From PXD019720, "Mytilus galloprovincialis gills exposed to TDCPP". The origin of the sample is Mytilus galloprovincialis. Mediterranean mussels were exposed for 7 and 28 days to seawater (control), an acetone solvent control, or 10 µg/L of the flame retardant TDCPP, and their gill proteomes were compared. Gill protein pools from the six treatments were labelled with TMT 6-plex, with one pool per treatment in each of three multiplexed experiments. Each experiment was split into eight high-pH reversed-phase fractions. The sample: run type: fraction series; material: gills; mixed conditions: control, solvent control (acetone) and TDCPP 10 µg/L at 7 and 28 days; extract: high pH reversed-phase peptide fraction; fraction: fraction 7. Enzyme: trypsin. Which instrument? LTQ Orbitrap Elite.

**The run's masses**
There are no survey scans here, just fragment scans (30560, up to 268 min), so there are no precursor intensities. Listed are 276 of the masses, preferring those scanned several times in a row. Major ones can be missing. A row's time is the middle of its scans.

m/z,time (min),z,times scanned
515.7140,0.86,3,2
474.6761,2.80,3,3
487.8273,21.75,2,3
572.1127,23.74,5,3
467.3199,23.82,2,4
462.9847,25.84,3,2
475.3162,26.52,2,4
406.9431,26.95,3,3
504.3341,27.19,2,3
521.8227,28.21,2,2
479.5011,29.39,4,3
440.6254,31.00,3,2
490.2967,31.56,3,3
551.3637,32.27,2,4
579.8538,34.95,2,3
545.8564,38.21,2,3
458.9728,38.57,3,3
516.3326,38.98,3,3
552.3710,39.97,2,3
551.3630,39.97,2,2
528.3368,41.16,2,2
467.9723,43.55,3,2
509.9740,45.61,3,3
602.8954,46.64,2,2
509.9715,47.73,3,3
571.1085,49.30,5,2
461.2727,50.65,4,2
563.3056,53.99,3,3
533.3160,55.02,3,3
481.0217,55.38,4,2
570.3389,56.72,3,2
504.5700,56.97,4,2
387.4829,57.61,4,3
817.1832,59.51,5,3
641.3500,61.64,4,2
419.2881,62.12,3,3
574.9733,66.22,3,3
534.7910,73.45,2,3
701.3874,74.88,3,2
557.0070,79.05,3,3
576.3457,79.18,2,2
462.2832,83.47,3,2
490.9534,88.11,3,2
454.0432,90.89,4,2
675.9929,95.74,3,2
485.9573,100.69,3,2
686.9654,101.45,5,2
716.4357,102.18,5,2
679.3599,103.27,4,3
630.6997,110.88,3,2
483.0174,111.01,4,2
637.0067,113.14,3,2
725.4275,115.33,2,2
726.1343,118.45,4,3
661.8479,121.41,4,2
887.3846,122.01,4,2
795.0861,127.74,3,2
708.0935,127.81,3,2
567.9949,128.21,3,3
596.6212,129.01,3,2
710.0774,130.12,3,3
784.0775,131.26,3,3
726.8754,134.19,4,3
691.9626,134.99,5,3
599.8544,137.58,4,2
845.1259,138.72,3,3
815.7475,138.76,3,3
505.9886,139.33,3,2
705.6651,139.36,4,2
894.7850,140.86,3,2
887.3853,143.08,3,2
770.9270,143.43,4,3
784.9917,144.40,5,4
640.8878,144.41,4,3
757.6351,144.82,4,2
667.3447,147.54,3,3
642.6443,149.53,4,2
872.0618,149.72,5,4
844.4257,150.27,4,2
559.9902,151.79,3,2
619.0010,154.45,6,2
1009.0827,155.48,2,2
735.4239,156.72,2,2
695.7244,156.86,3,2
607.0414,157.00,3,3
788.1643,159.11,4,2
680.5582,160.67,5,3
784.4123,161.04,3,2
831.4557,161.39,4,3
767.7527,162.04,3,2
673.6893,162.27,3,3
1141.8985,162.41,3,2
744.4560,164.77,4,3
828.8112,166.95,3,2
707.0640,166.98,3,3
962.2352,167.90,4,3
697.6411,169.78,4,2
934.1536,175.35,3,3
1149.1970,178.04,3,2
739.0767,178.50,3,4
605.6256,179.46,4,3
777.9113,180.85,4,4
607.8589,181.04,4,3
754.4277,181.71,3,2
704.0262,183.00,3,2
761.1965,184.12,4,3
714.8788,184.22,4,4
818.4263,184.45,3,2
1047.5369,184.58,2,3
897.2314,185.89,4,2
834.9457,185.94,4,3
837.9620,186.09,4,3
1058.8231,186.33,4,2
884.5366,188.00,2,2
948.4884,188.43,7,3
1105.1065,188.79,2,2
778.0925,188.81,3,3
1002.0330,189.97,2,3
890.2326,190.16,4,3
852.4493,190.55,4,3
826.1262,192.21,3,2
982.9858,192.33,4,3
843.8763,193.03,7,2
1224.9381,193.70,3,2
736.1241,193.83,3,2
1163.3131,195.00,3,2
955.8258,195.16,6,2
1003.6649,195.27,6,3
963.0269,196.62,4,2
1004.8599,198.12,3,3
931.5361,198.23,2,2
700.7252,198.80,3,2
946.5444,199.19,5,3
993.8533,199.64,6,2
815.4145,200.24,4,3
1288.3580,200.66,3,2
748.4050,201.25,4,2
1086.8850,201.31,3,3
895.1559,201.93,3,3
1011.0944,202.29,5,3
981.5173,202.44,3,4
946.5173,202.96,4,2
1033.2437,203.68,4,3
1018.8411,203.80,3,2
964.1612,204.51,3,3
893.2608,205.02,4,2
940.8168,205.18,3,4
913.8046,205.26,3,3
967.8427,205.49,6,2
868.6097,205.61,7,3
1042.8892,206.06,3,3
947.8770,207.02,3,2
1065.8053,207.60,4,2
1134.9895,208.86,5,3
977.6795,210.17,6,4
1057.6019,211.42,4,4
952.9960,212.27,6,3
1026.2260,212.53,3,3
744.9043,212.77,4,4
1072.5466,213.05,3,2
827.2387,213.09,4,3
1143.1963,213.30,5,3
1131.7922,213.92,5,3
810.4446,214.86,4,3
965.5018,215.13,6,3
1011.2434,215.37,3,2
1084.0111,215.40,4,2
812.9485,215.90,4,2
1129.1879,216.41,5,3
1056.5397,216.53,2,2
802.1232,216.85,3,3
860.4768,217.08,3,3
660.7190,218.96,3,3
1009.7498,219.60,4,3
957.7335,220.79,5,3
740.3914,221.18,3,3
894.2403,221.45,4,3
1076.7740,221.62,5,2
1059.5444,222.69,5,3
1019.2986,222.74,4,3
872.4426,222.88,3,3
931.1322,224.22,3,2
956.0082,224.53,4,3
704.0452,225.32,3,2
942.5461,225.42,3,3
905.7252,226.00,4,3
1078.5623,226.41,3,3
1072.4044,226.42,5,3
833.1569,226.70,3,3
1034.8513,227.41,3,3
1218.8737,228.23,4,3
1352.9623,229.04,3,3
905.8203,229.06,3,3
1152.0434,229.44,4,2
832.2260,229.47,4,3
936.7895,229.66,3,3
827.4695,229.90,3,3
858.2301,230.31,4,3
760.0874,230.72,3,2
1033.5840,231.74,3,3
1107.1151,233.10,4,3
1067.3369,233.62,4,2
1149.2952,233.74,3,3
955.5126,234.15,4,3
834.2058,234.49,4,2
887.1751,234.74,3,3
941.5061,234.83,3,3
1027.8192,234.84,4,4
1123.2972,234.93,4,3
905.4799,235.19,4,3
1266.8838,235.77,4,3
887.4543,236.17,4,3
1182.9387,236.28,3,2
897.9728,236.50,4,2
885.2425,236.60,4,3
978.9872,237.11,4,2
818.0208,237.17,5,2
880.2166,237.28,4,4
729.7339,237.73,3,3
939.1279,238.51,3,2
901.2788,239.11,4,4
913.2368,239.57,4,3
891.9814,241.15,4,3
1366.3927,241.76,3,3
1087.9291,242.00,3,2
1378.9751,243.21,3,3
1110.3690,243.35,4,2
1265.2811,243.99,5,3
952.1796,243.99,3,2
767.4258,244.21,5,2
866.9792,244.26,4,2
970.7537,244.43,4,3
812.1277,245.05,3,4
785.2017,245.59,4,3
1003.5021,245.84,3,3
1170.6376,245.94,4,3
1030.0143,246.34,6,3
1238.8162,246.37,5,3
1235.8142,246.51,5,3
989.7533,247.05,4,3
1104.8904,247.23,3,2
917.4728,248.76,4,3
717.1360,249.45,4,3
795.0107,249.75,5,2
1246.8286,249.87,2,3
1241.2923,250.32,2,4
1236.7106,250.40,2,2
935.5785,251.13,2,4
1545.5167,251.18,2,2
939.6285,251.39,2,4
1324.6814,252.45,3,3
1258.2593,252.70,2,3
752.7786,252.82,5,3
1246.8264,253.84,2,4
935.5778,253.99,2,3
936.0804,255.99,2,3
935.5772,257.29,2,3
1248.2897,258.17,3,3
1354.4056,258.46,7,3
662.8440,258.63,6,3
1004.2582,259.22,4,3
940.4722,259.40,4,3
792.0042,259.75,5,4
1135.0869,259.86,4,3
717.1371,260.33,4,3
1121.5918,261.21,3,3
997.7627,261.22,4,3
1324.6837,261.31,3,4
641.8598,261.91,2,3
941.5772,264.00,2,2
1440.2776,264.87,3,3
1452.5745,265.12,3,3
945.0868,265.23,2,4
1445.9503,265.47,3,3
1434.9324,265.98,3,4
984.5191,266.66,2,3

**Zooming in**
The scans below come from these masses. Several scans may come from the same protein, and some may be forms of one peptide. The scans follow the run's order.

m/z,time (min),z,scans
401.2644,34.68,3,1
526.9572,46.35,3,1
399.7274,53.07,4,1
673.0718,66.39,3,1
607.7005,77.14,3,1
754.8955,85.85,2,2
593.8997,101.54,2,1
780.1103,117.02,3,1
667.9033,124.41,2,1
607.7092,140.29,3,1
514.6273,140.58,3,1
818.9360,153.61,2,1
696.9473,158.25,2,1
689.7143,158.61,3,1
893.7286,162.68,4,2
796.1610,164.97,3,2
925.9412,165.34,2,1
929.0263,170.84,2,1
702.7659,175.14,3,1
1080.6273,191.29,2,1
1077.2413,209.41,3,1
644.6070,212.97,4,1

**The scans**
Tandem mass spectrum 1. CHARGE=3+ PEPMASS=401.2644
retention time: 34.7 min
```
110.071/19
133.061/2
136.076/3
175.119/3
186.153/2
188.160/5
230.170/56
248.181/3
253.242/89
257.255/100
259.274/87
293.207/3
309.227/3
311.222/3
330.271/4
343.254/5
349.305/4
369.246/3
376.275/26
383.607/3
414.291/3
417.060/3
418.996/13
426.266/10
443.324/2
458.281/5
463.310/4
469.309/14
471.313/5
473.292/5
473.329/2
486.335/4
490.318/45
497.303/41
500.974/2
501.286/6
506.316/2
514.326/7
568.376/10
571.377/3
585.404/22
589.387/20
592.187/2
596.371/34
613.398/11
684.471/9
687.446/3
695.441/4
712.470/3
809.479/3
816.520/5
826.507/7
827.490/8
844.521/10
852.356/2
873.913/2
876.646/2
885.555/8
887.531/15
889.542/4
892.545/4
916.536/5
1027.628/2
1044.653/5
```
Labelled peaks: 230.17 [cleaved tag], 376.28 [y1+], 426.27 [b2-NH3+], 473.29 [y2-NH3+], 486.34 [a3+], 490.32 [y2+], 497.30 [b3-NH3+], 514.33 [b3+], 571.38 [y3-H2O+], 585.40 [a4+], 589.39 [y3+], 596.37 [b4-NH3+], 613.40 [b4+], 684.47 [a5+], 695.44 [b5-NH3+], 712.47 [b5+], 809.48 [b6-NH3+], 816.52 [y6+], 826.51 [b6+]
Candidates:
1. (+229.16)-RGAVVNK(+229.16)	98%
Protein: K Homology domain-containing protein (MGAL_10B007732, A0A8B6CAW3)

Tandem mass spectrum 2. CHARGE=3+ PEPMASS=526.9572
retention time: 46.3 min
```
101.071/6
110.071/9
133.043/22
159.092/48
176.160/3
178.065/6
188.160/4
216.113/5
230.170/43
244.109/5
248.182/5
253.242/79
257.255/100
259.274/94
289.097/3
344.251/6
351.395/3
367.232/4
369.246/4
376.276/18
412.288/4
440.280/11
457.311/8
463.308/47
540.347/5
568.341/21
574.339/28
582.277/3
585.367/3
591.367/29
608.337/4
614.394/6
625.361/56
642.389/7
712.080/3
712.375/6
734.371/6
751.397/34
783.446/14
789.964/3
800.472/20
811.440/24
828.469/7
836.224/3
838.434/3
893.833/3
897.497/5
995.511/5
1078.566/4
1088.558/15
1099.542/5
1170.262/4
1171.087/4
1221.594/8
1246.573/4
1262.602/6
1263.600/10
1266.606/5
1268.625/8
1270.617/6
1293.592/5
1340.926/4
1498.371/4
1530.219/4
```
Labelled peaks: 101.07 [Q immonium], 133.04 [C(cam) immonium], 159.09 [W immonium], 230.17 [cleaved tag], 376.28 [y1+], 440.28 [b2-NH3+], 457.31 [b2+], 463.31 [y2+], 568.34 [b3-NH3+], 574.34 [y3-NH3+], 585.37 [b3+], 591.37 [y3+], 614.39 [a4+], 625.36 [b4-NH3+], 642.39 [b4+], 734.37 [y4-NH3+], 751.40 [y4+], 800.47 [a5+], 811.44 [b5-NH3+], 828.47 [b5+]
Candidates:
1. (+229.16)-RAQGWC(+57.02)QSK(+229.16)	99%
Protein: Ras-related protein Rab-7A (MGAL_10B050354, A0A8B6GX49)

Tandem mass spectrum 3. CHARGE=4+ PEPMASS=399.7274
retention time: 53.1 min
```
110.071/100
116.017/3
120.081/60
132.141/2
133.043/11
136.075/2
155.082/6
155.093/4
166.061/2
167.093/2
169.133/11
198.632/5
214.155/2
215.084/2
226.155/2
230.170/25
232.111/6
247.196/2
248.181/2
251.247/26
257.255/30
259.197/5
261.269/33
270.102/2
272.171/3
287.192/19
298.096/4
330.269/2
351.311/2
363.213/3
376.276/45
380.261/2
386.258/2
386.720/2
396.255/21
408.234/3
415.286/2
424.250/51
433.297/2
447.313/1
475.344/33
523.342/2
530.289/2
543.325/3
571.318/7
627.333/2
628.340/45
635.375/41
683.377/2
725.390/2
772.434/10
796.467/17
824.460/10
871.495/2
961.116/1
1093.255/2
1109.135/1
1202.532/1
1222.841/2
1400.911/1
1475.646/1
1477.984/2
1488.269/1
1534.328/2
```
Labelled peaks: 110.07 [H immonium], 120.08 [F immonium], 133.04 [C(cam) immonium], 155.08 [int GP], 230.17 [cleaved tag], 259.20 [a1+], 270.10 [int HC(+57.02)-CO], 287.19 [b1+], 298.10 [int HC(+57.02)], 376.28 [y1+], 386.72 [y4++], 396.26 [a2+], 424.25 [b2+], 475.34 [y2+], 543.33 [a3+], 571.32 [b3+], 628.34 [b4+], 635.38 [y3+], 725.39 [b5+], 772.43 [y4+], 796.47 [a6+], 824.46 [b6+], 871.50 [y5+]
Candidates:
1. (+229.16)-GHFGPVHC(+57.02)VK(+229.16)	99%
Protein: Serine-threonine kinase receptor-associated protein (MGAL_10B036126, A0A8B6CJ13)

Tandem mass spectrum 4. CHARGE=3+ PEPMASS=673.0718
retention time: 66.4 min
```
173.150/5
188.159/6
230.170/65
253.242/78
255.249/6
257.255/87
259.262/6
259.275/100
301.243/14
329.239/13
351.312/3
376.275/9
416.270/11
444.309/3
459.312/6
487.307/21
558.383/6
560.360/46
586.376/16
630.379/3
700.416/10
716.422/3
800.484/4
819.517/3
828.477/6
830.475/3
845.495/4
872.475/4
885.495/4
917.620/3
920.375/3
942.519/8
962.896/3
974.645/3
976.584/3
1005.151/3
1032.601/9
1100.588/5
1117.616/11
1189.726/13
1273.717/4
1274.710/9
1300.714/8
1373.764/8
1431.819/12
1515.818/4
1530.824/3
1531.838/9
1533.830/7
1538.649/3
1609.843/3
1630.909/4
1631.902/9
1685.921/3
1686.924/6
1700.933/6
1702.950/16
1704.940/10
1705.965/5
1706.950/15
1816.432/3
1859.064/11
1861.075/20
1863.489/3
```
Labelled peaks: 230.17 [cleaved tag], 301.24 [a1+], 329.24 [b1+], 376.28 [y1+], 416.27 [b2+], 459.31 [y4++], 487.31 [b3+], 558.38 [a4+], 560.36 [y3+], 586.38 [b4+], 700.42 [b5+], 716.42 [y10++], 800.48 [a6+], 828.48 [b6+], 885.50 [b7+], 917.62 [y4+], 942.52 [b8+], 974.65 [y5+], 1100.59 [b10+], 1189.73 [y8+], 1431.82 [y10+]
Candidates:
1. (+229.16)-VSAVNQGGTGK(+229.16)PSK(+229.16)	99%
Protein: non-specific serine/threonine protein kinase (MGAL_10B021125, A0A8B6EEP5)

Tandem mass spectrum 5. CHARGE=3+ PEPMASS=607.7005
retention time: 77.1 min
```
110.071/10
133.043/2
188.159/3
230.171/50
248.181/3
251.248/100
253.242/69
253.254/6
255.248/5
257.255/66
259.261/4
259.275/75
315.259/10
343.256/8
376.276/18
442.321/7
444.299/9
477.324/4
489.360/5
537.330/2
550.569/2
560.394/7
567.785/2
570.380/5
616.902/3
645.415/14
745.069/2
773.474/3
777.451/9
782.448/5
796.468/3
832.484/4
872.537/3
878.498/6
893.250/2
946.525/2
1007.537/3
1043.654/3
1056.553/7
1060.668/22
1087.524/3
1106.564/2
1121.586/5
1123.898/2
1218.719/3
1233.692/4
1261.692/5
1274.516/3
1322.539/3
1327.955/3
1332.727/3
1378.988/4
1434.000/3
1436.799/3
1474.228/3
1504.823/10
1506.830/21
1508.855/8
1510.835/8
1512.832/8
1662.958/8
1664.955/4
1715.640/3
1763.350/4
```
Labelled peaks: 133.04 [C(cam) immonium], 230.17 [cleaved tag], 315.26 [a1+], 343.26 [b1+], 376.28 [y1+], 489.36 [y2+], 560.39 [y3+], 777.45 [y5+], 878.50 [y6+], 1007.54 [y7+], 1121.59 [y8+], 1261.69 [b7+], 1332.73 [b8+]
Candidates:
1. (+229.16)-IK(+229.16)NETGC(+57.02)AIK(+229.16)	90%
Protein: K Homology domain-containing protein (MGAL_10B007732, A0A8B6CAW3)

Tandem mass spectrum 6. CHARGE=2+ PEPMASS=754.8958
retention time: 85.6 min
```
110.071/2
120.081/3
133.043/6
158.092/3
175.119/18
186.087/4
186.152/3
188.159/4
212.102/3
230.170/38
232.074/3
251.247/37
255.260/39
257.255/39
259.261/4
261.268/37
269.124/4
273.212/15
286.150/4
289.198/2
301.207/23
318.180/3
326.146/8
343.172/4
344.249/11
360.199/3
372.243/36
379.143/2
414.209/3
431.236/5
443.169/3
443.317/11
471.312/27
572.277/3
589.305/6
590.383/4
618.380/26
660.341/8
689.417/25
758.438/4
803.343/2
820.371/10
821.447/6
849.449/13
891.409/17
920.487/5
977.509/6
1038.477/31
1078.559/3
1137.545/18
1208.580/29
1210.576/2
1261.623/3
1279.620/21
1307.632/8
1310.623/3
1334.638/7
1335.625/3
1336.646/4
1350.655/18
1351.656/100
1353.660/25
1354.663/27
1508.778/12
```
Labelled peaks: 120.08 [F immonium], 133.04 [C(cam) immonium], 158.09 [y1-NH3+], 175.12 [y1+], 186.09 [int GQ], 230.17 [cleaved tag], 232.07 [int AC(+57.02)], 273.21 [a1+], 286.15 [y2-NH3+], 301.21 [b1+], 318.18 [int AVF], 343.17 [y3-NH3+], 344.25 [a2+], 360.20 [y3+], 372.24 [b2+], 379.14 [int FAC(+57.02)], 414.21 [y4-NH3+], 431.24 [y4+], 443.32 [a3+], 471.31 [b3+], 572.28 [y6-NH3+], 589.31 [y6+], 590.38 [a4+], 618.38 [b4+], 660.34 [y7+], 689.42 [b5+], 803.34 [y8-NH3+], 820.37 [y8+], 849.45 [b6+], 891.41 [y9+], 920.49 [b7+], 977.51 [b8+], 1038.48 [y10+], 1078.56 [b9+], 1137.55 [y11+], 1208.58 [y12+], 1508.78 [parent+]
Candidates:
1. (+229.16)-AAVFAC(+57.02)AGTAGQR	99%
Protein: aldehyde dehydrogenase (NAD(+)) (MGAL_10B063889, A0A8B6H615)

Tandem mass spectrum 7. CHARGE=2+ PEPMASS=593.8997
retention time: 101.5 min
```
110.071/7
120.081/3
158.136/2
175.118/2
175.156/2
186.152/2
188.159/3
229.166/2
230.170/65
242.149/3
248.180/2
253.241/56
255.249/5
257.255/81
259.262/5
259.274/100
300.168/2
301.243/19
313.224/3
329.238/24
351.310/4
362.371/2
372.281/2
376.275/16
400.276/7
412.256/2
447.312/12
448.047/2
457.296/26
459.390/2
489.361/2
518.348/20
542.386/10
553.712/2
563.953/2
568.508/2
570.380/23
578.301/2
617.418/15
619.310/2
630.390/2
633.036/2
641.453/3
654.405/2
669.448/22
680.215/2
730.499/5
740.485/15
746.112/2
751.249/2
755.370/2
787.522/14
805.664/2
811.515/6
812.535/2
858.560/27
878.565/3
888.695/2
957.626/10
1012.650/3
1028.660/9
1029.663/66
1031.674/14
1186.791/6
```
Labelled peaks: 230.17 [cleaved tag], 242.15 [int AGI], 301.24 [a1+], 329.24 [b1+], 372.28 [a2+], 376.28 [y1+], 400.28 [b2+], 447.31 [y2+], 457.30 [b3+], 518.35 [y3+], 542.39 [a4+], 570.38 [b4+], 617.42 [y4+], 641.45 [a5+], 669.45 [b5+], 730.50 [y5+], 740.49 [b6+], 787.52 [y6+], 811.52 [b7+], 858.56 [y7+], 1186.79 [parent+]
Candidates:
1. (+229.16)-VAGIVAAK(+229.16)	99%
Protein: P/Homo B domain-containing protein (MGAL_10B091026, A0A8B6F6W8)

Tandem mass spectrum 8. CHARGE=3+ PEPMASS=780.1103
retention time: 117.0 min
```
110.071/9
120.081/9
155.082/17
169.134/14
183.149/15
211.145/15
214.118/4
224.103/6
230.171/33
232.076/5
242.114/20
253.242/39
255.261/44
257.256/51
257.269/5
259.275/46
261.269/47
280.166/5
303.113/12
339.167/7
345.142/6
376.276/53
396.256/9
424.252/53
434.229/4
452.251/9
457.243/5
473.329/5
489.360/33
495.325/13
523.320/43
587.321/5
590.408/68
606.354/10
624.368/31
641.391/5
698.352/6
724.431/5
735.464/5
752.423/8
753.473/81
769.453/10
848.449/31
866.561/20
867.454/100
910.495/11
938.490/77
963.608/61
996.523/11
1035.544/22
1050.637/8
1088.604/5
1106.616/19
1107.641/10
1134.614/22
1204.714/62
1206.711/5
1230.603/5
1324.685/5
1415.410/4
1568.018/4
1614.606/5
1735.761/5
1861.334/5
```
Labelled peaks: 110.07 [H immonium], 155.08 [int PG], 183.15 [int PL-CO], 211.15 [int PL], 224.10 [int PGS-H2O], 230.17 [cleaved tag], 242.11 [int PGS], 339.17 [int PGSP], 345.14 [int TQD], 376.28 [y1+], 396.26 [a2+], 424.25 [b2+], 434.23 [b6++], 452.25 [int PGSPL], 489.36 [y2+], 495.33 [a3+], 523.32 [b3+], 590.41 [y3+], 606.35 [b4-H2O+], 624.37 [b4+], 724.43 [a5+], 735.46 [y4-H2O+], 752.42 [b5+], 753.47 [y4+], 866.56 [y5+], 867.45 [b6+], 910.50 [a7+], 938.49 [b7+], 963.61 [y6+], 1035.54 [b8+], 1050.64 [y7+], 1106.62 [a9+], 1134.61 [b9+], 1204.71 [y9+]
Candidates:
1. (+229.16)-GHVTQDAPVPGSPLYTIK(+229.16)	99%
Protein: 116 kDa U5 small nuclear ribonucleoprotein component (MGAL_10B004297, A0A8B6CI49)

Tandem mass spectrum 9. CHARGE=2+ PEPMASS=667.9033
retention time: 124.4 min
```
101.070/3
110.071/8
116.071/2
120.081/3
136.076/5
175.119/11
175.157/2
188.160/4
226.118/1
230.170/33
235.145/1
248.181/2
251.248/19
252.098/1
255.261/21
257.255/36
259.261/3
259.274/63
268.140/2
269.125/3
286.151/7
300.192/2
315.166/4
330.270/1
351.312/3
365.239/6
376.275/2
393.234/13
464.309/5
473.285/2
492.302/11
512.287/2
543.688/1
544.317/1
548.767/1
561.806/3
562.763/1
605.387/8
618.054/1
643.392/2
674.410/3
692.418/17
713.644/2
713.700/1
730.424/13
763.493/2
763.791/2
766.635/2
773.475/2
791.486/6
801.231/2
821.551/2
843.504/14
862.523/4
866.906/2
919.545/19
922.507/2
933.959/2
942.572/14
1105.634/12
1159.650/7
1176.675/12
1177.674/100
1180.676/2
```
Labelled peaks: 101.07 [Q immonium], 136.08 [Y immonium], 175.12 [y1+], 230.17 [cleaved tag], 286.15 [y2-NH3+], 300.19 [int VIS], 315.17 [int SVAG], 365.24 [a1+], 393.23 [b1+], 464.31 [a2+], 473.29 [y4+], 492.30 [b2+], 544.32 [y5+], 605.39 [b3+], 643.39 [y6+], 674.41 [b4-H2O+], 692.42 [b4+], 730.42 [y7+], 763.49 [a5+], 773.48 [b5-H2O+], 791.49 [b5+], 843.50 [y8+], 862.52 [b6+], 919.55 [b7+], 942.57 [y9+]
Candidates:
1. (+229.16)-YVISVAGIQR	99%
Protein: P/Homo B domain-containing protein (MGAL_10B091026, A0A8B6F6W8)

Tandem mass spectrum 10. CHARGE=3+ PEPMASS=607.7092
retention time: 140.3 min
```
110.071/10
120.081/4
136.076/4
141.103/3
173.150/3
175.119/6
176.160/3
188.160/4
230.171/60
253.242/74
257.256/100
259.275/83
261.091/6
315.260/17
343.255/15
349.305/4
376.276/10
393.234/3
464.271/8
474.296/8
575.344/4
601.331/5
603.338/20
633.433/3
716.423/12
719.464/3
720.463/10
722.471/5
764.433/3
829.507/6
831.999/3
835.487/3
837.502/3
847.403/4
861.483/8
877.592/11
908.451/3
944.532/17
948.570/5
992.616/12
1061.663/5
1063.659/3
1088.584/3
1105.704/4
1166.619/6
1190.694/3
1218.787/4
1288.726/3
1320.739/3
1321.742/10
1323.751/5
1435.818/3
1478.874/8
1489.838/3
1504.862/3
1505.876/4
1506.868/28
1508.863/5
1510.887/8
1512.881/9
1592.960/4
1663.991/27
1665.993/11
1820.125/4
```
Labelled peaks: 230.17 [cleaved tag], 315.26 [a1+], 343.26 [b1+], 376.28 [y1+], 474.30 [b2+], 575.34 [a3+], 603.34 [b3+], 716.42 [b4+], 829.51 [b5+], 877.59 [y4+], 944.53 [b6+], 992.62 [y5+], 1088.58 [b8+], 1105.70 [y6+], 1218.79 [y7+], 1478.87 [y9+]
Candidates:
1. (+229.16)-IMELIDSGK(+229.16)K(+229.16)	99%
Protein: Omega-crystallin (MGAL_10B023521, A0A8B6GKQ4)

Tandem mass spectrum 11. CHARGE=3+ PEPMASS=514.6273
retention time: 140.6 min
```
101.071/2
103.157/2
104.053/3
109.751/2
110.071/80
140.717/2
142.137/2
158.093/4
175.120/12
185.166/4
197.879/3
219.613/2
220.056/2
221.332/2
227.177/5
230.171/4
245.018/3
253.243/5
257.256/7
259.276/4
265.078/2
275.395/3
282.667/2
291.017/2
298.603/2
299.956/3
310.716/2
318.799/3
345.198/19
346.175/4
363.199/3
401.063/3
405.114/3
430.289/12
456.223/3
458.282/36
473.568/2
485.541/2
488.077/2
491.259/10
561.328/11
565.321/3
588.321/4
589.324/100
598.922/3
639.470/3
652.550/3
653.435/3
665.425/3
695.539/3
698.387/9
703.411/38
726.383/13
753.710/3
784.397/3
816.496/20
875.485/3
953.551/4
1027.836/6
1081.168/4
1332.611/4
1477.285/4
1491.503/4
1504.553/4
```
Labelled peaks: 101.07 [Q immonium], 104.05 [M immonium], 110.07 [H immonium], 158.09 [y1-NH3+], 175.12 [y1+], 227.18 [int LL], 230.17 [cleaved tag], 345.20 [b1+], 346.18 [y3-NH3+], 363.20 [y3+], 430.29 [a2+], 458.28 [b2+], 491.26 [y4+], 561.33 [a3+], 589.32 [b3+], 698.39 [a4+], 703.41 [y6+], 726.38 [b4+], 816.50 [y7+], 953.55 [y8+]
Candidates:
1. (+229.16)-DIMHLLVQTSR	99%
Protein: a variant or close relative of P/Homo B domain-containing protein (MGAL_10B091026, A0A8B6F6W8)

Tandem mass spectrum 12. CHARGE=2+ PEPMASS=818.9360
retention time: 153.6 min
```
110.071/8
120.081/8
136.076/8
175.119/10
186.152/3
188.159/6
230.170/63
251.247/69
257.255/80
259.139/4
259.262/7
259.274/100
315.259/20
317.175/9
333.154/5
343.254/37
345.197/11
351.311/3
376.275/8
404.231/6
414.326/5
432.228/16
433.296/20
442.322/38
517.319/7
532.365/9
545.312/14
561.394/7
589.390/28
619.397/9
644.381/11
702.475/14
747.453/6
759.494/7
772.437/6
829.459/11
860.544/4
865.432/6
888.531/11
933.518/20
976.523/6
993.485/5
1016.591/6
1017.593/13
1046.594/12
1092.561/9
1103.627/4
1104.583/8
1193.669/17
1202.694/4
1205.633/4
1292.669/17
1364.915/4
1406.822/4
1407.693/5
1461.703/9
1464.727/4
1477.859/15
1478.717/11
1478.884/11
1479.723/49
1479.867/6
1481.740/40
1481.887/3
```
Labelled peaks: 120.08 [F immonium], 175.12 [y1+], 230.17 [cleaved tag], 259.14 [y2-NH3+], 345.20 [b1+], 404.23 [a2+], 432.23 [b2+], 517.32 [a3+], 545.31 [b3+], 644.38 [b4+], 772.44 [b5+], 829.46 [b6+], 865.43 [y7+], 976.52 [b7+], 993.49 [y8+], 1092.56 [y9+], 1104.58 [b8+], 1205.63 [y10+], 1292.67 [y11+]
Candidates:
1. (+229.16)-DSIVQGFQWATR	99%
Protein: 116 kDa U5 small nuclear ribonucleoprotein component (MGAL_10B004297, A0A8B6CI49)
Probable second peptide in the scan: (+229.16)-LVFLGEQSVGK(+229.16), charge 2, m/z 818.00; its peaks: 376.28 [y1+], 433.30 [y2+], 442.32 [b2+], 532.37 [y3+], 589.39 [b3+], 619.40 [y4+], 702.48 [b4+], 747.45 [y5+], 759.49 [b5+], 888.53 [b6+], 933.52 [y7+], 1016.59 [b7+], 1046.59 [y8+], 1103.63 [b8+], 1193.67 [y9+], 1202.69 [b9+]

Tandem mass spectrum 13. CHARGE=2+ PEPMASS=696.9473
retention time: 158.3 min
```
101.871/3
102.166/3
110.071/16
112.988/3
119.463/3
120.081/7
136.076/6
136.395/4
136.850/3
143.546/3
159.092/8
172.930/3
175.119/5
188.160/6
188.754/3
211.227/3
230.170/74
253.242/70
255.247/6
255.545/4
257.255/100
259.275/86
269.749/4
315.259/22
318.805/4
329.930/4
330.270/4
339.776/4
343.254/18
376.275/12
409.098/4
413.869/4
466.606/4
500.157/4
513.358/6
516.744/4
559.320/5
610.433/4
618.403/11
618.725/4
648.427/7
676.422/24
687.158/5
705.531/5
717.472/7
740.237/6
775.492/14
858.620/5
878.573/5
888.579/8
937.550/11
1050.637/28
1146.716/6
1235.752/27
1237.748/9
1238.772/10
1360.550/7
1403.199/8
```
Labelled peaks: 136.08 [Y immonium], 230.17 [cleaved tag], 315.26 [a1+], 343.25 [b1+], 376.28 [y1+], 513.36 [b3+], 618.40 [y3+], 648.43 [a4+], 676.42 [b4+], 717.47 [y4+], 775.49 [b5+], 888.58 [b6+], 937.55 [y6+], 1050.64 [y7+]
Candidates:
1. (+229.16)-ILGYVIEK(+229.16)	99%
Protein: non-specific serine/threonine protein kinase (MGAL_10B021125, A0A8B6EEP5)

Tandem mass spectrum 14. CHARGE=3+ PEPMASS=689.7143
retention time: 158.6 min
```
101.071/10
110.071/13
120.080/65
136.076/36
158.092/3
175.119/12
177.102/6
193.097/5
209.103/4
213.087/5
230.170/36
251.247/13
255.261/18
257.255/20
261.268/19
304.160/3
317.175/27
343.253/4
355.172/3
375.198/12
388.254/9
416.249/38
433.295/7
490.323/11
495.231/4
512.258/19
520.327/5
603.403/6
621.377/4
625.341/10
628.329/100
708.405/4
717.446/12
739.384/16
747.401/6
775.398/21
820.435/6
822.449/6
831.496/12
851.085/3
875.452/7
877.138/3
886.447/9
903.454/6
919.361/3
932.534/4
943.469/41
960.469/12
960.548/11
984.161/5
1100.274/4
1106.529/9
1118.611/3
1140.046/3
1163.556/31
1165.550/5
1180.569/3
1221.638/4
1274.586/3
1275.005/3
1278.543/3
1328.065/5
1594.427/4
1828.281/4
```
Labelled peaks: 120.08 [F immonium], 230.17 [cleaved tag], 343.25 [b1+], 433.30 [y2+], 490.32 [b2+], 520.33 [y3+], 603.40 [b3+], 621.38 [y4+], 708.41 [y5+], 717.45 [b4+], 822.45 [y6+], 831.50 [b5+]
Candidates:
1. (+229.16)-LFINNEWVNSTSGK(+229.16)	99%
Protein: Omega-crystallin (MGAL_10B023521, A0A8B6GKQ4)
Probable second peptide in the scan: (+229.16)-WPDFQGYGFNLHAER, charge 3, m/z 689.34; its peaks: 175.12 [y1+], 304.16 [y2+], 375.20 [y3+], 512.26 [y4+], 625.34 [y5+], 628.33 [b3+], 739.38 [y6+], 775.40 [b4+], 886.45 [y7+], 903.45 [b5+], 943.47 [y8+], 960.47 [b6+], 1106.53 [y9+], 1163.56 [y10+]

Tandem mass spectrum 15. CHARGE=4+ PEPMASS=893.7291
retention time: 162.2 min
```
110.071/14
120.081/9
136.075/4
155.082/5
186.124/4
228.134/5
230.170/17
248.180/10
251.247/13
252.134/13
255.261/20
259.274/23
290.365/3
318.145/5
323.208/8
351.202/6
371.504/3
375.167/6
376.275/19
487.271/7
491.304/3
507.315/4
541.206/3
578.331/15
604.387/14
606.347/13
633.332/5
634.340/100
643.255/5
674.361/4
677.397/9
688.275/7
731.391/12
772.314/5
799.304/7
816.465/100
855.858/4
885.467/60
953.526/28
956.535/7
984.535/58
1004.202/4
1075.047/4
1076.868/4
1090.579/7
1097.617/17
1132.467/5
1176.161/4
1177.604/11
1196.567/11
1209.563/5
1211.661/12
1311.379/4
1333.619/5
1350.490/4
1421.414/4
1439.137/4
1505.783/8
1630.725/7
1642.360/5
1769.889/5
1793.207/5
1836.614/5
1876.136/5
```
Labelled peaks: 110.07 [H immonium], 120.08 [F immonium], 136.08 [Y immonium], 155.08 [int PG], 228.13 [int LN], 230.17 [cleaved tag], 252.13 [int PPG], 318.15 [int PGY], 351.20 [y4-H2O++], 375.17 [int PGYG], 376.28 [y1+], 487.27 [b3+], 491.30 [y2+], 578.33 [int PPGVLN], 604.39 [y3+], 606.35 [a4+], 634.34 [b4+], 731.39 [b5+], 816.47 [y5+], 885.47 [b7+], 953.53 [y6+], 956.54 [a8+], 984.54 [b8+], 1075.05 [y19++], 1090.58 [y7+], 1097.62 [b9+], 1177.60 [y8+], 1211.66 [b10+], 1505.78 [y12+]
Candidates:
1. (+229.16)-EAGFPPGVLNVIPGYGPTAGSAISHHPDIDK(+229.16)	99%
Protein: Omega-crystallin (MGAL_10B023521, A0A8B6GKQ4)

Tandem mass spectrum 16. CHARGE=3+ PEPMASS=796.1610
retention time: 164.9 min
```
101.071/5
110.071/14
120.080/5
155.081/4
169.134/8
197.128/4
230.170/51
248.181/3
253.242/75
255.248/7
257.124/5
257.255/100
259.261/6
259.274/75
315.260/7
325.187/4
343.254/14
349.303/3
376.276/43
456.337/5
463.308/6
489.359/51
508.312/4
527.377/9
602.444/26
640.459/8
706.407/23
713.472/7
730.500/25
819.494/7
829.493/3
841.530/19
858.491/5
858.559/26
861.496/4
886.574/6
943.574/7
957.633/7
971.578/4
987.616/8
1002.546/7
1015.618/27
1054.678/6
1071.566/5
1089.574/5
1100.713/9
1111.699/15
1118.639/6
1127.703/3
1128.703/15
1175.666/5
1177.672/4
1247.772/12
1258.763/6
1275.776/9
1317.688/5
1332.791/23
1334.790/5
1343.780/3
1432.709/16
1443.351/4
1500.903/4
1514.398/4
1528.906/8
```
Labelled peaks: 101.07 [Q immonium], 120.08 [F immonium], 155.08 [int GP], 169.13 [int PV-CO], 197.13 [int PV], 230.17 [cleaved tag], 257.12 [int QQ], 315.26 [a1+], 325.19 [int PVQ], 343.25 [b1+], 376.28 [y1+], 489.36 [y2+], 508.31 [b5++], 602.44 [y3+], 713.47 [y4-NH3+], 730.50 [y4+], 841.53 [y5-NH3+], 858.56 [y5+], 886.57 [b4+], 957.63 [y6+], 987.62 [a5+], 1015.62 [b5+], 1054.68 [y7+], 1100.71 [a6+], 1111.70 [y8+], 1128.70 [b6+], 1247.77 [a7+], 1258.76 [y9+], 1275.78 [b7+], 1332.79 [b8+], 1500.90 [y11+], 1528.91 [b10+]
Candidates:
1. (+229.16)-IGK(+229.16)EEIFGPVQQIIK(+229.16)	99%
Protein: Omega-crystallin (MGAL_10B023521, A0A8B6GKQ4)

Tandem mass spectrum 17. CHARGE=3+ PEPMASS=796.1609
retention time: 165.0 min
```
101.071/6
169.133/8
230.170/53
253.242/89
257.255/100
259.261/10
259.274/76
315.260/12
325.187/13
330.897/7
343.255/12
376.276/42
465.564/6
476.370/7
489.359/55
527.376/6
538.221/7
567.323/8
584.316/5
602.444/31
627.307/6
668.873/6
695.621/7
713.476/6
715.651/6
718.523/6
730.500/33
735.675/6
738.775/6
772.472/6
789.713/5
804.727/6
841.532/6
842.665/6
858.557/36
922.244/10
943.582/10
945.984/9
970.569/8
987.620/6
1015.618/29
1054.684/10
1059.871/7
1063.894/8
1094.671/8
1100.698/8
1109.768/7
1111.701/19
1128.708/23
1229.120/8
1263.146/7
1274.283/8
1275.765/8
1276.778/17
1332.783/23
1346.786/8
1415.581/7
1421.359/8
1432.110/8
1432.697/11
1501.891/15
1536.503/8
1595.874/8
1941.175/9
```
Same precursor as scan 16 and at about the same time. Recurring here: scan 16's b8+, y1+, y2+, y3+, y4+, y5+, y7+ and y8+.
Labelled peaks: 101.07 [Q immonium], 230.17 [cleaved tag], 315.26 [a1+], 325.19 [int PVQ], 343.26 [b1+], 376.28 [y1+], 489.36 [y2+], 602.44 [y3+], 713.48 [y4-NH3+], 730.50 [y4+], 841.53 [y5-NH3+], 858.56 [y5+], 987.62 [a5+], 1015.62 [b5+], 1054.68 [y7+], 1094.67 [y8-NH3+], 1111.70 [y8+], 1128.71 [b6+], 1275.77 [b7+], 1332.78 [b8+]
Candidates:
1. (+229.16)-IGK(+229.16)EEIFGPVQQIIK(+229.16)	99%
Protein: Omega-crystallin (MGAL_10B023521, A0A8B6GKQ4)

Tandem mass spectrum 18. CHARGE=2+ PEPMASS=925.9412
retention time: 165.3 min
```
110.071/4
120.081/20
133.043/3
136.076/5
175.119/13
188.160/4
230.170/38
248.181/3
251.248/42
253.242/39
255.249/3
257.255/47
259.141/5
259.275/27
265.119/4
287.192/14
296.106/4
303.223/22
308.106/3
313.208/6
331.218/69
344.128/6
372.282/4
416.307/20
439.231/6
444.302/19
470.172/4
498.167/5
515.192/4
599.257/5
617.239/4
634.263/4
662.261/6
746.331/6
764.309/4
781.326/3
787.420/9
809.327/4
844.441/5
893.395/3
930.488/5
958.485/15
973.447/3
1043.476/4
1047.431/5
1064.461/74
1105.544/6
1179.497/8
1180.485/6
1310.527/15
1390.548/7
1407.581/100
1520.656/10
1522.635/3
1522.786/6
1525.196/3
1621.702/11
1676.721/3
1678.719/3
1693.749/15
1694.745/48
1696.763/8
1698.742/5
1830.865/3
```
Labelled peaks: 120.08 [F immonium], 133.04 [C(cam) immonium], 136.08 [Y immonium], 175.12 [y1+], 230.17 [cleaved tag], 259.14 [y2-NH3+], 265.12 [int YT], 303.22 [a1+], 308.11 [int FC(+57.02)], 331.22 [b1+], 344.13 [int PMD], 416.31 [a2+], 439.23 [y3+], 444.30 [b2+], 515.19 [int PMDGN], 599.26 [y4+], 662.26 [int PMDGNF], 746.33 [y5+], 787.42 [b5+], 844.44 [b6+], 893.40 [y6+], 930.49 [a7+], 958.49 [b7+], 1047.43 [y8-NH3+], 1064.46 [y8+], 1105.54 [b8+], 1179.50 [y9+], 1310.53 [y10+], 1390.55 [y11-NH3+], 1407.58 [y11+], 1520.66 [y12+]
Candidates:
1. (+229.16)-TIPMDGNFFC(+57.02)YTR	99%
Protein: Omega-crystallin (MGAL_10B023521, A0A8B6GKQ4)

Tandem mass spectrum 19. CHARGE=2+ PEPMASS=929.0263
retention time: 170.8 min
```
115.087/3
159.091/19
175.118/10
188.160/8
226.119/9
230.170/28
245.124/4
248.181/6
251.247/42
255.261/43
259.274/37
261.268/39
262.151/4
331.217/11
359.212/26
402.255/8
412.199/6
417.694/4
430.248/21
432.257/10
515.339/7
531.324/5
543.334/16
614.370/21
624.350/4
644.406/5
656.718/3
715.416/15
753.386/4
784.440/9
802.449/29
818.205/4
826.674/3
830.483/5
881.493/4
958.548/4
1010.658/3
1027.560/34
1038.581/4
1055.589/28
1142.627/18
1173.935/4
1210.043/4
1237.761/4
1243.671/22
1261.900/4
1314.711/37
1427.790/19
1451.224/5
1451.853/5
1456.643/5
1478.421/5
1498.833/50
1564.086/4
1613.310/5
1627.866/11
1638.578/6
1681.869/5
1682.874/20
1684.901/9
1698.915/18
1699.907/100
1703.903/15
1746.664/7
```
Labelled peaks: 159.09 [W immonium], 175.12 [y1+], 226.12 [int PQ], 230.17 [cleaved tag], 245.12 [y2-NH3+], 262.15 [y2+], 331.22 [a1+], 359.21 [b1+], 402.26 [a2+], 412.20 [int PQW], 430.25 [b2+], 432.26 [y4+], 515.34 [a3+], 531.32 [y5+], 543.33 [b3+], 614.37 [b4+], 624.35 [int PQWLV], 644.41 [y6+], 715.42 [b5+], 784.44 [b6-H2O+], 802.45 [b6+], 830.48 [y7+], 881.49 [b7-H2O+], 958.55 [y8+], 1027.56 [b8+], 1038.58 [y9-NH3+], 1055.59 [y9+], 1142.63 [y10+], 1243.67 [y11+], 1314.71 [y12+], 1427.79 [y13+], 1498.83 [y14+]
Candidates:
1. (+229.16)-EALATSPQWLVGLSR	99%
Protein: Cytochrome b-c1 complex subunit 7 (MGAL_10B088253, A0A8B6FTK6)

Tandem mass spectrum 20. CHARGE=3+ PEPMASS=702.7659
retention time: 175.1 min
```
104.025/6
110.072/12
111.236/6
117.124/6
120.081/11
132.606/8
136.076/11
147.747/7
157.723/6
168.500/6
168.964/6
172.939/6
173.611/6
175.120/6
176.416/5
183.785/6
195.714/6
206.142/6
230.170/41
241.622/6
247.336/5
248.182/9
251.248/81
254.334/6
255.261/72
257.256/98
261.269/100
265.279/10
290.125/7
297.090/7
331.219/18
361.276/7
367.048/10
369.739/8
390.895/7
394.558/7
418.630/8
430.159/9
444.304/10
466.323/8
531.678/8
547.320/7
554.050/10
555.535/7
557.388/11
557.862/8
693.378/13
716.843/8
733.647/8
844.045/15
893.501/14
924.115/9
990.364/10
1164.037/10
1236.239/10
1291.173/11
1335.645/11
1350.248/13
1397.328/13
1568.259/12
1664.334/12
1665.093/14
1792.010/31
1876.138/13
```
Labelled peaks: 230.17 [cleaved tag], 331.22 [b1+], 444.30 [b2+], 557.39 [b3+], 693.38 [y4+], 893.50 [y6+]
Candidates:
1. (+229.16)-TILGK(+229.16)LESLEMGK(+229.16)	90%
Protein: aldehyde dehydrogenase (NAD(+)) (MGAL_10B063889, A0A8B6H615)

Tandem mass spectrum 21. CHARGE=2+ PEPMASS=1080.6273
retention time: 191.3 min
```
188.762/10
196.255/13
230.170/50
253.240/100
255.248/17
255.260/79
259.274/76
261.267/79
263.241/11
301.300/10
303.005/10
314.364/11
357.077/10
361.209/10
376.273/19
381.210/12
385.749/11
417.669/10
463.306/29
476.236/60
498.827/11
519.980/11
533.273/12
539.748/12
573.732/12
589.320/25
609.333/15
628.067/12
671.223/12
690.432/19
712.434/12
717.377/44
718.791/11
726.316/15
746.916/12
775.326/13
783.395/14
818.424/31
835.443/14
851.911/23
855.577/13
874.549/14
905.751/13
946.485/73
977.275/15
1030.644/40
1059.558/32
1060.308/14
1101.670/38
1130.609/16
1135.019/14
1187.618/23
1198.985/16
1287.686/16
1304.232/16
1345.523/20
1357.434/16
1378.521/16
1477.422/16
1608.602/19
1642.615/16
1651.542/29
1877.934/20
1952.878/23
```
Labelled peaks: 230.17 [cleaved tag], 361.21 [b1+], 376.27 [y1+], 463.31 [y2+], 476.24 [b2+], 589.32 [b3+], 690.43 [y4+], 717.38 [b4+], 818.42 [b5+], 874.55 [y6+], 946.49 [b6+], 1030.64 [y8+], 1059.56 [b7+], 1101.67 [y9+], 1130.61 [b8+], 1187.62 [b9+]
Candidates:
1. (+229.16)-MDLQTQIAGVAINLSK(+229.16)	99%
Protein: Uncharacterized protein (MGAL_10B007265, A0A8B6CWU9)

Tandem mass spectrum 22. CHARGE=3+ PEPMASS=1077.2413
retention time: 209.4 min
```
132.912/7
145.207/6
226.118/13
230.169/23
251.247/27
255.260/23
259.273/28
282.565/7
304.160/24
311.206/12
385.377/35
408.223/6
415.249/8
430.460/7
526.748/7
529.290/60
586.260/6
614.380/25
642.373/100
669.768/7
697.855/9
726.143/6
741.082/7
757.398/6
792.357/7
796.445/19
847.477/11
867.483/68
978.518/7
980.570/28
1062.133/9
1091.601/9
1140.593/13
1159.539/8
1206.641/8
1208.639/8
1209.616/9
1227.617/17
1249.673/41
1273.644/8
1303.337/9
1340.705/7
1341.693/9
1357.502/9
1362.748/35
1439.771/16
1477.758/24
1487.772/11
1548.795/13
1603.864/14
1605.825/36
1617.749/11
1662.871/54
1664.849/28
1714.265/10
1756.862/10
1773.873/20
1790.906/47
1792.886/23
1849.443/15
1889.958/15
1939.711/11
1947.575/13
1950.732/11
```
Labelled peaks: 226.12 [int PGA], 230.17 [cleaved tag], 304.16 [y2+], 415.25 [b2+], 529.29 [b3+], 586.26 [int PGAIC(+57.02)S], 614.38 [a4+], 642.37 [b4+], 796.45 [b6+], 847.48 [y5+], 867.48 [b7+], 978.52 [y6+], 980.57 [b8+], 1091.60 [y7+], 1140.59 [b9+], 1208.64 [y21-H2O++], 1209.62 [b10-H2O+], 1227.62 [b10+], 1249.67 [y9+], 1340.71 [b11+], 1362.75 [y10+], 1439.77 [b12+], 1477.76 [y11+], 1548.80 [y12+], 1605.83 [y13+], 1662.87 [y14+], 1664.85 [b15-NH3+], 1773.87 [y15-NH3+], 1790.91 [y15+], 1889.96 [y16+]
Candidates:
1. (+229.16)-ANNLPGAIC(+57.02)SLVQGGADIGTLMAK(+229.16)DER	99%
Protein: aldehyde dehydrogenase (NAD(+)) (MGAL_10B063889, A0A8B6H615)

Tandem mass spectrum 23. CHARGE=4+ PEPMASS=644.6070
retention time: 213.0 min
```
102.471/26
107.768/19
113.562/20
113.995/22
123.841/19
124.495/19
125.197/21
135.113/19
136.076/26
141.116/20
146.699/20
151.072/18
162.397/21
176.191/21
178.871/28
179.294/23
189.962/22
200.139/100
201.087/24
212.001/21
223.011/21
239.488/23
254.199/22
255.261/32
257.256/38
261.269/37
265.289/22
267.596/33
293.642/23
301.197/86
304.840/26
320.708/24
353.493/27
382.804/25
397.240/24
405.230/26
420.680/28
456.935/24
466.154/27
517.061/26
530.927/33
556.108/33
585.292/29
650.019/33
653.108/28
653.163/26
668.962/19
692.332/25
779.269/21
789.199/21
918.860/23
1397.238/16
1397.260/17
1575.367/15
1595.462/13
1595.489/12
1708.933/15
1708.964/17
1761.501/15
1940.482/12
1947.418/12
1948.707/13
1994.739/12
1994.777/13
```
Labelled peaks: none made
Candidates: none found

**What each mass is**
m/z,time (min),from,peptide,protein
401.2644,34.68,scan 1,(+229.16)-RGAVVNK(+229.16),K Homology domain-containing protein (A0A8B6CAW3)
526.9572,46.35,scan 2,(+229.16)-RAQGWC(+57.02)QSK(+229.16),Ras-related protein Rab-7A (A0A8B6GX49)
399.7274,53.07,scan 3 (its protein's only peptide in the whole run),(+229.16)-GHFGPVHC(+57.02)VK(+229.16),Serine-threonine kinase receptor-associated protein (A0A8B6CJ13) (rests on one peptide)
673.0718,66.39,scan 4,(+229.16)-VSAVNQGGTGK(+229.16)PSK(+229.16),non-specific serine/threonine protein kinase (A0A8B6EEP5)
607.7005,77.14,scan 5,(+229.16)-IK(+229.16)NETGC(+57.02)AIK(+229.16),K Homology domain-containing protein (A0A8B6CAW3)
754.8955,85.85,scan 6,(+229.16)-AAVFAC(+57.02)AGTAGQR,aldehyde dehydrogenase (NAD(+)) (A0A8B6H615)
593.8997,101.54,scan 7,(+229.16)-VAGIVAAK(+229.16),P/Homo B domain-containing protein (A0A8B6F6W8)
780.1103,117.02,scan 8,(+229.16)-GHVTQDAPVPGSPLYTIK(+229.16),116 kDa U5 small nuclear ribonucleoprotein component (A0A8B6CI49)
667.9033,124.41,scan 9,(+229.16)-YVISVAGIQR,P/Homo B domain-containing protein (A0A8B6F6W8)
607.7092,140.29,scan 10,(+229.16)-IMELIDSGK(+229.16)K(+229.16),Omega-crystallin (A0A8B6GKQ4)
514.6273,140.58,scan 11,(+229.16)-DIMHLLVQTSR,a variant or close relative of P/Homo B domain-containing protein (A0A8B6F6W8)
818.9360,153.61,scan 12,(+229.16)-DSIVQGFQWATR,116 kDa U5 small nuclear ribonucleoprotein component (A0A8B6CI49)
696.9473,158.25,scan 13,(+229.16)-ILGYVIEK(+229.16),non-specific serine/threonine protein kinase (A0A8B6EEP5)
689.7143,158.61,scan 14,(+229.16)-LFINNEWVNSTSGK(+229.16),Omega-crystallin (A0A8B6GKQ4)
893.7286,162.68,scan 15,(+229.16)-EAGFPPGVLNVIPGYGPTAGSAISHHPDIDK(+229.16),Omega-crystallin (A0A8B6GKQ4)
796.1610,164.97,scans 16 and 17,(+229.16)-IGK(+229.16)EEIFGPVQQIIK(+229.16),Omega-crystallin (A0A8B6GKQ4)
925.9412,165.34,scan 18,(+229.16)-TIPMDGNFFC(+57.02)YTR,Omega-crystallin (A0A8B6GKQ4)
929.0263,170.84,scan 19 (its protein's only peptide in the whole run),(+229.16)-EALATSPQWLVGLSR,Cytochrome b-c1 complex subunit 7 (A0A8B6FTK6) (rests on one peptide)
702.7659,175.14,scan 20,(+229.16)-TILGK(+229.16)LESLEMGK(+229.16),aldehyde dehydrogenase (NAD(+)) (A0A8B6H615)
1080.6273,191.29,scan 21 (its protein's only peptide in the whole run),(+229.16)-MDLQTQIAGVAINLSK(+229.16),Uncharacterized protein (A0A8B6CWU9) (rests on one peptide)
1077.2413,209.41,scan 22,(+229.16)-ANNLPGAIC(+57.02)SLVQGGADIGTLMAK(+229.16)DER,aldehyde dehydrogenase (NAD(+)) (A0A8B6H615)
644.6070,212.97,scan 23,no label,-

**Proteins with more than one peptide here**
- Scans 1 and 5: 2 peptides of K Homology domain-containing protein (MGAL_10B007732, A0A8B6CAW3). These scans cover residues 451-460 and 1069-1075 of its 1268 residues.
- Scans 4 and 13: 2 peptides of non-specific serine/threonine protein kinase (MGAL_10B021125, A0A8B6EEP5). These scans cover residues 2340-2353 and 2398-2405 of its 4830 residues.
- Scans 6, 20 and 22: 3 peptides of aldehyde dehydrogenase (NAD(+)) (MGAL_10B063889, A0A8B6H615). These scans cover residues 154-166, 268-294 and 345-357 of its 392 residues.
- Scans 7, 9 and 11: 3 peptides of P/Homo B domain-containing protein (MGAL_10B091026, A0A8B6F6W8) or of its close relatives.
- Scans 8 and 12: 2 peptides of 116 kDa U5 small nuclear ribonucleoprotein component (MGAL_10B004297, A0A8B6CI49). These scans cover residues 769-780 and 860-877 of its 977 residues.
- Scans 10, 14, 15, 16, 17 and 18: 5 peptides of Omega-crystallin (MGAL_10B023521, A0A8B6GKQ4). These scans cover residues 17-30, 138-150, 205-235, 348-357 and 390-404 of its 540 residues.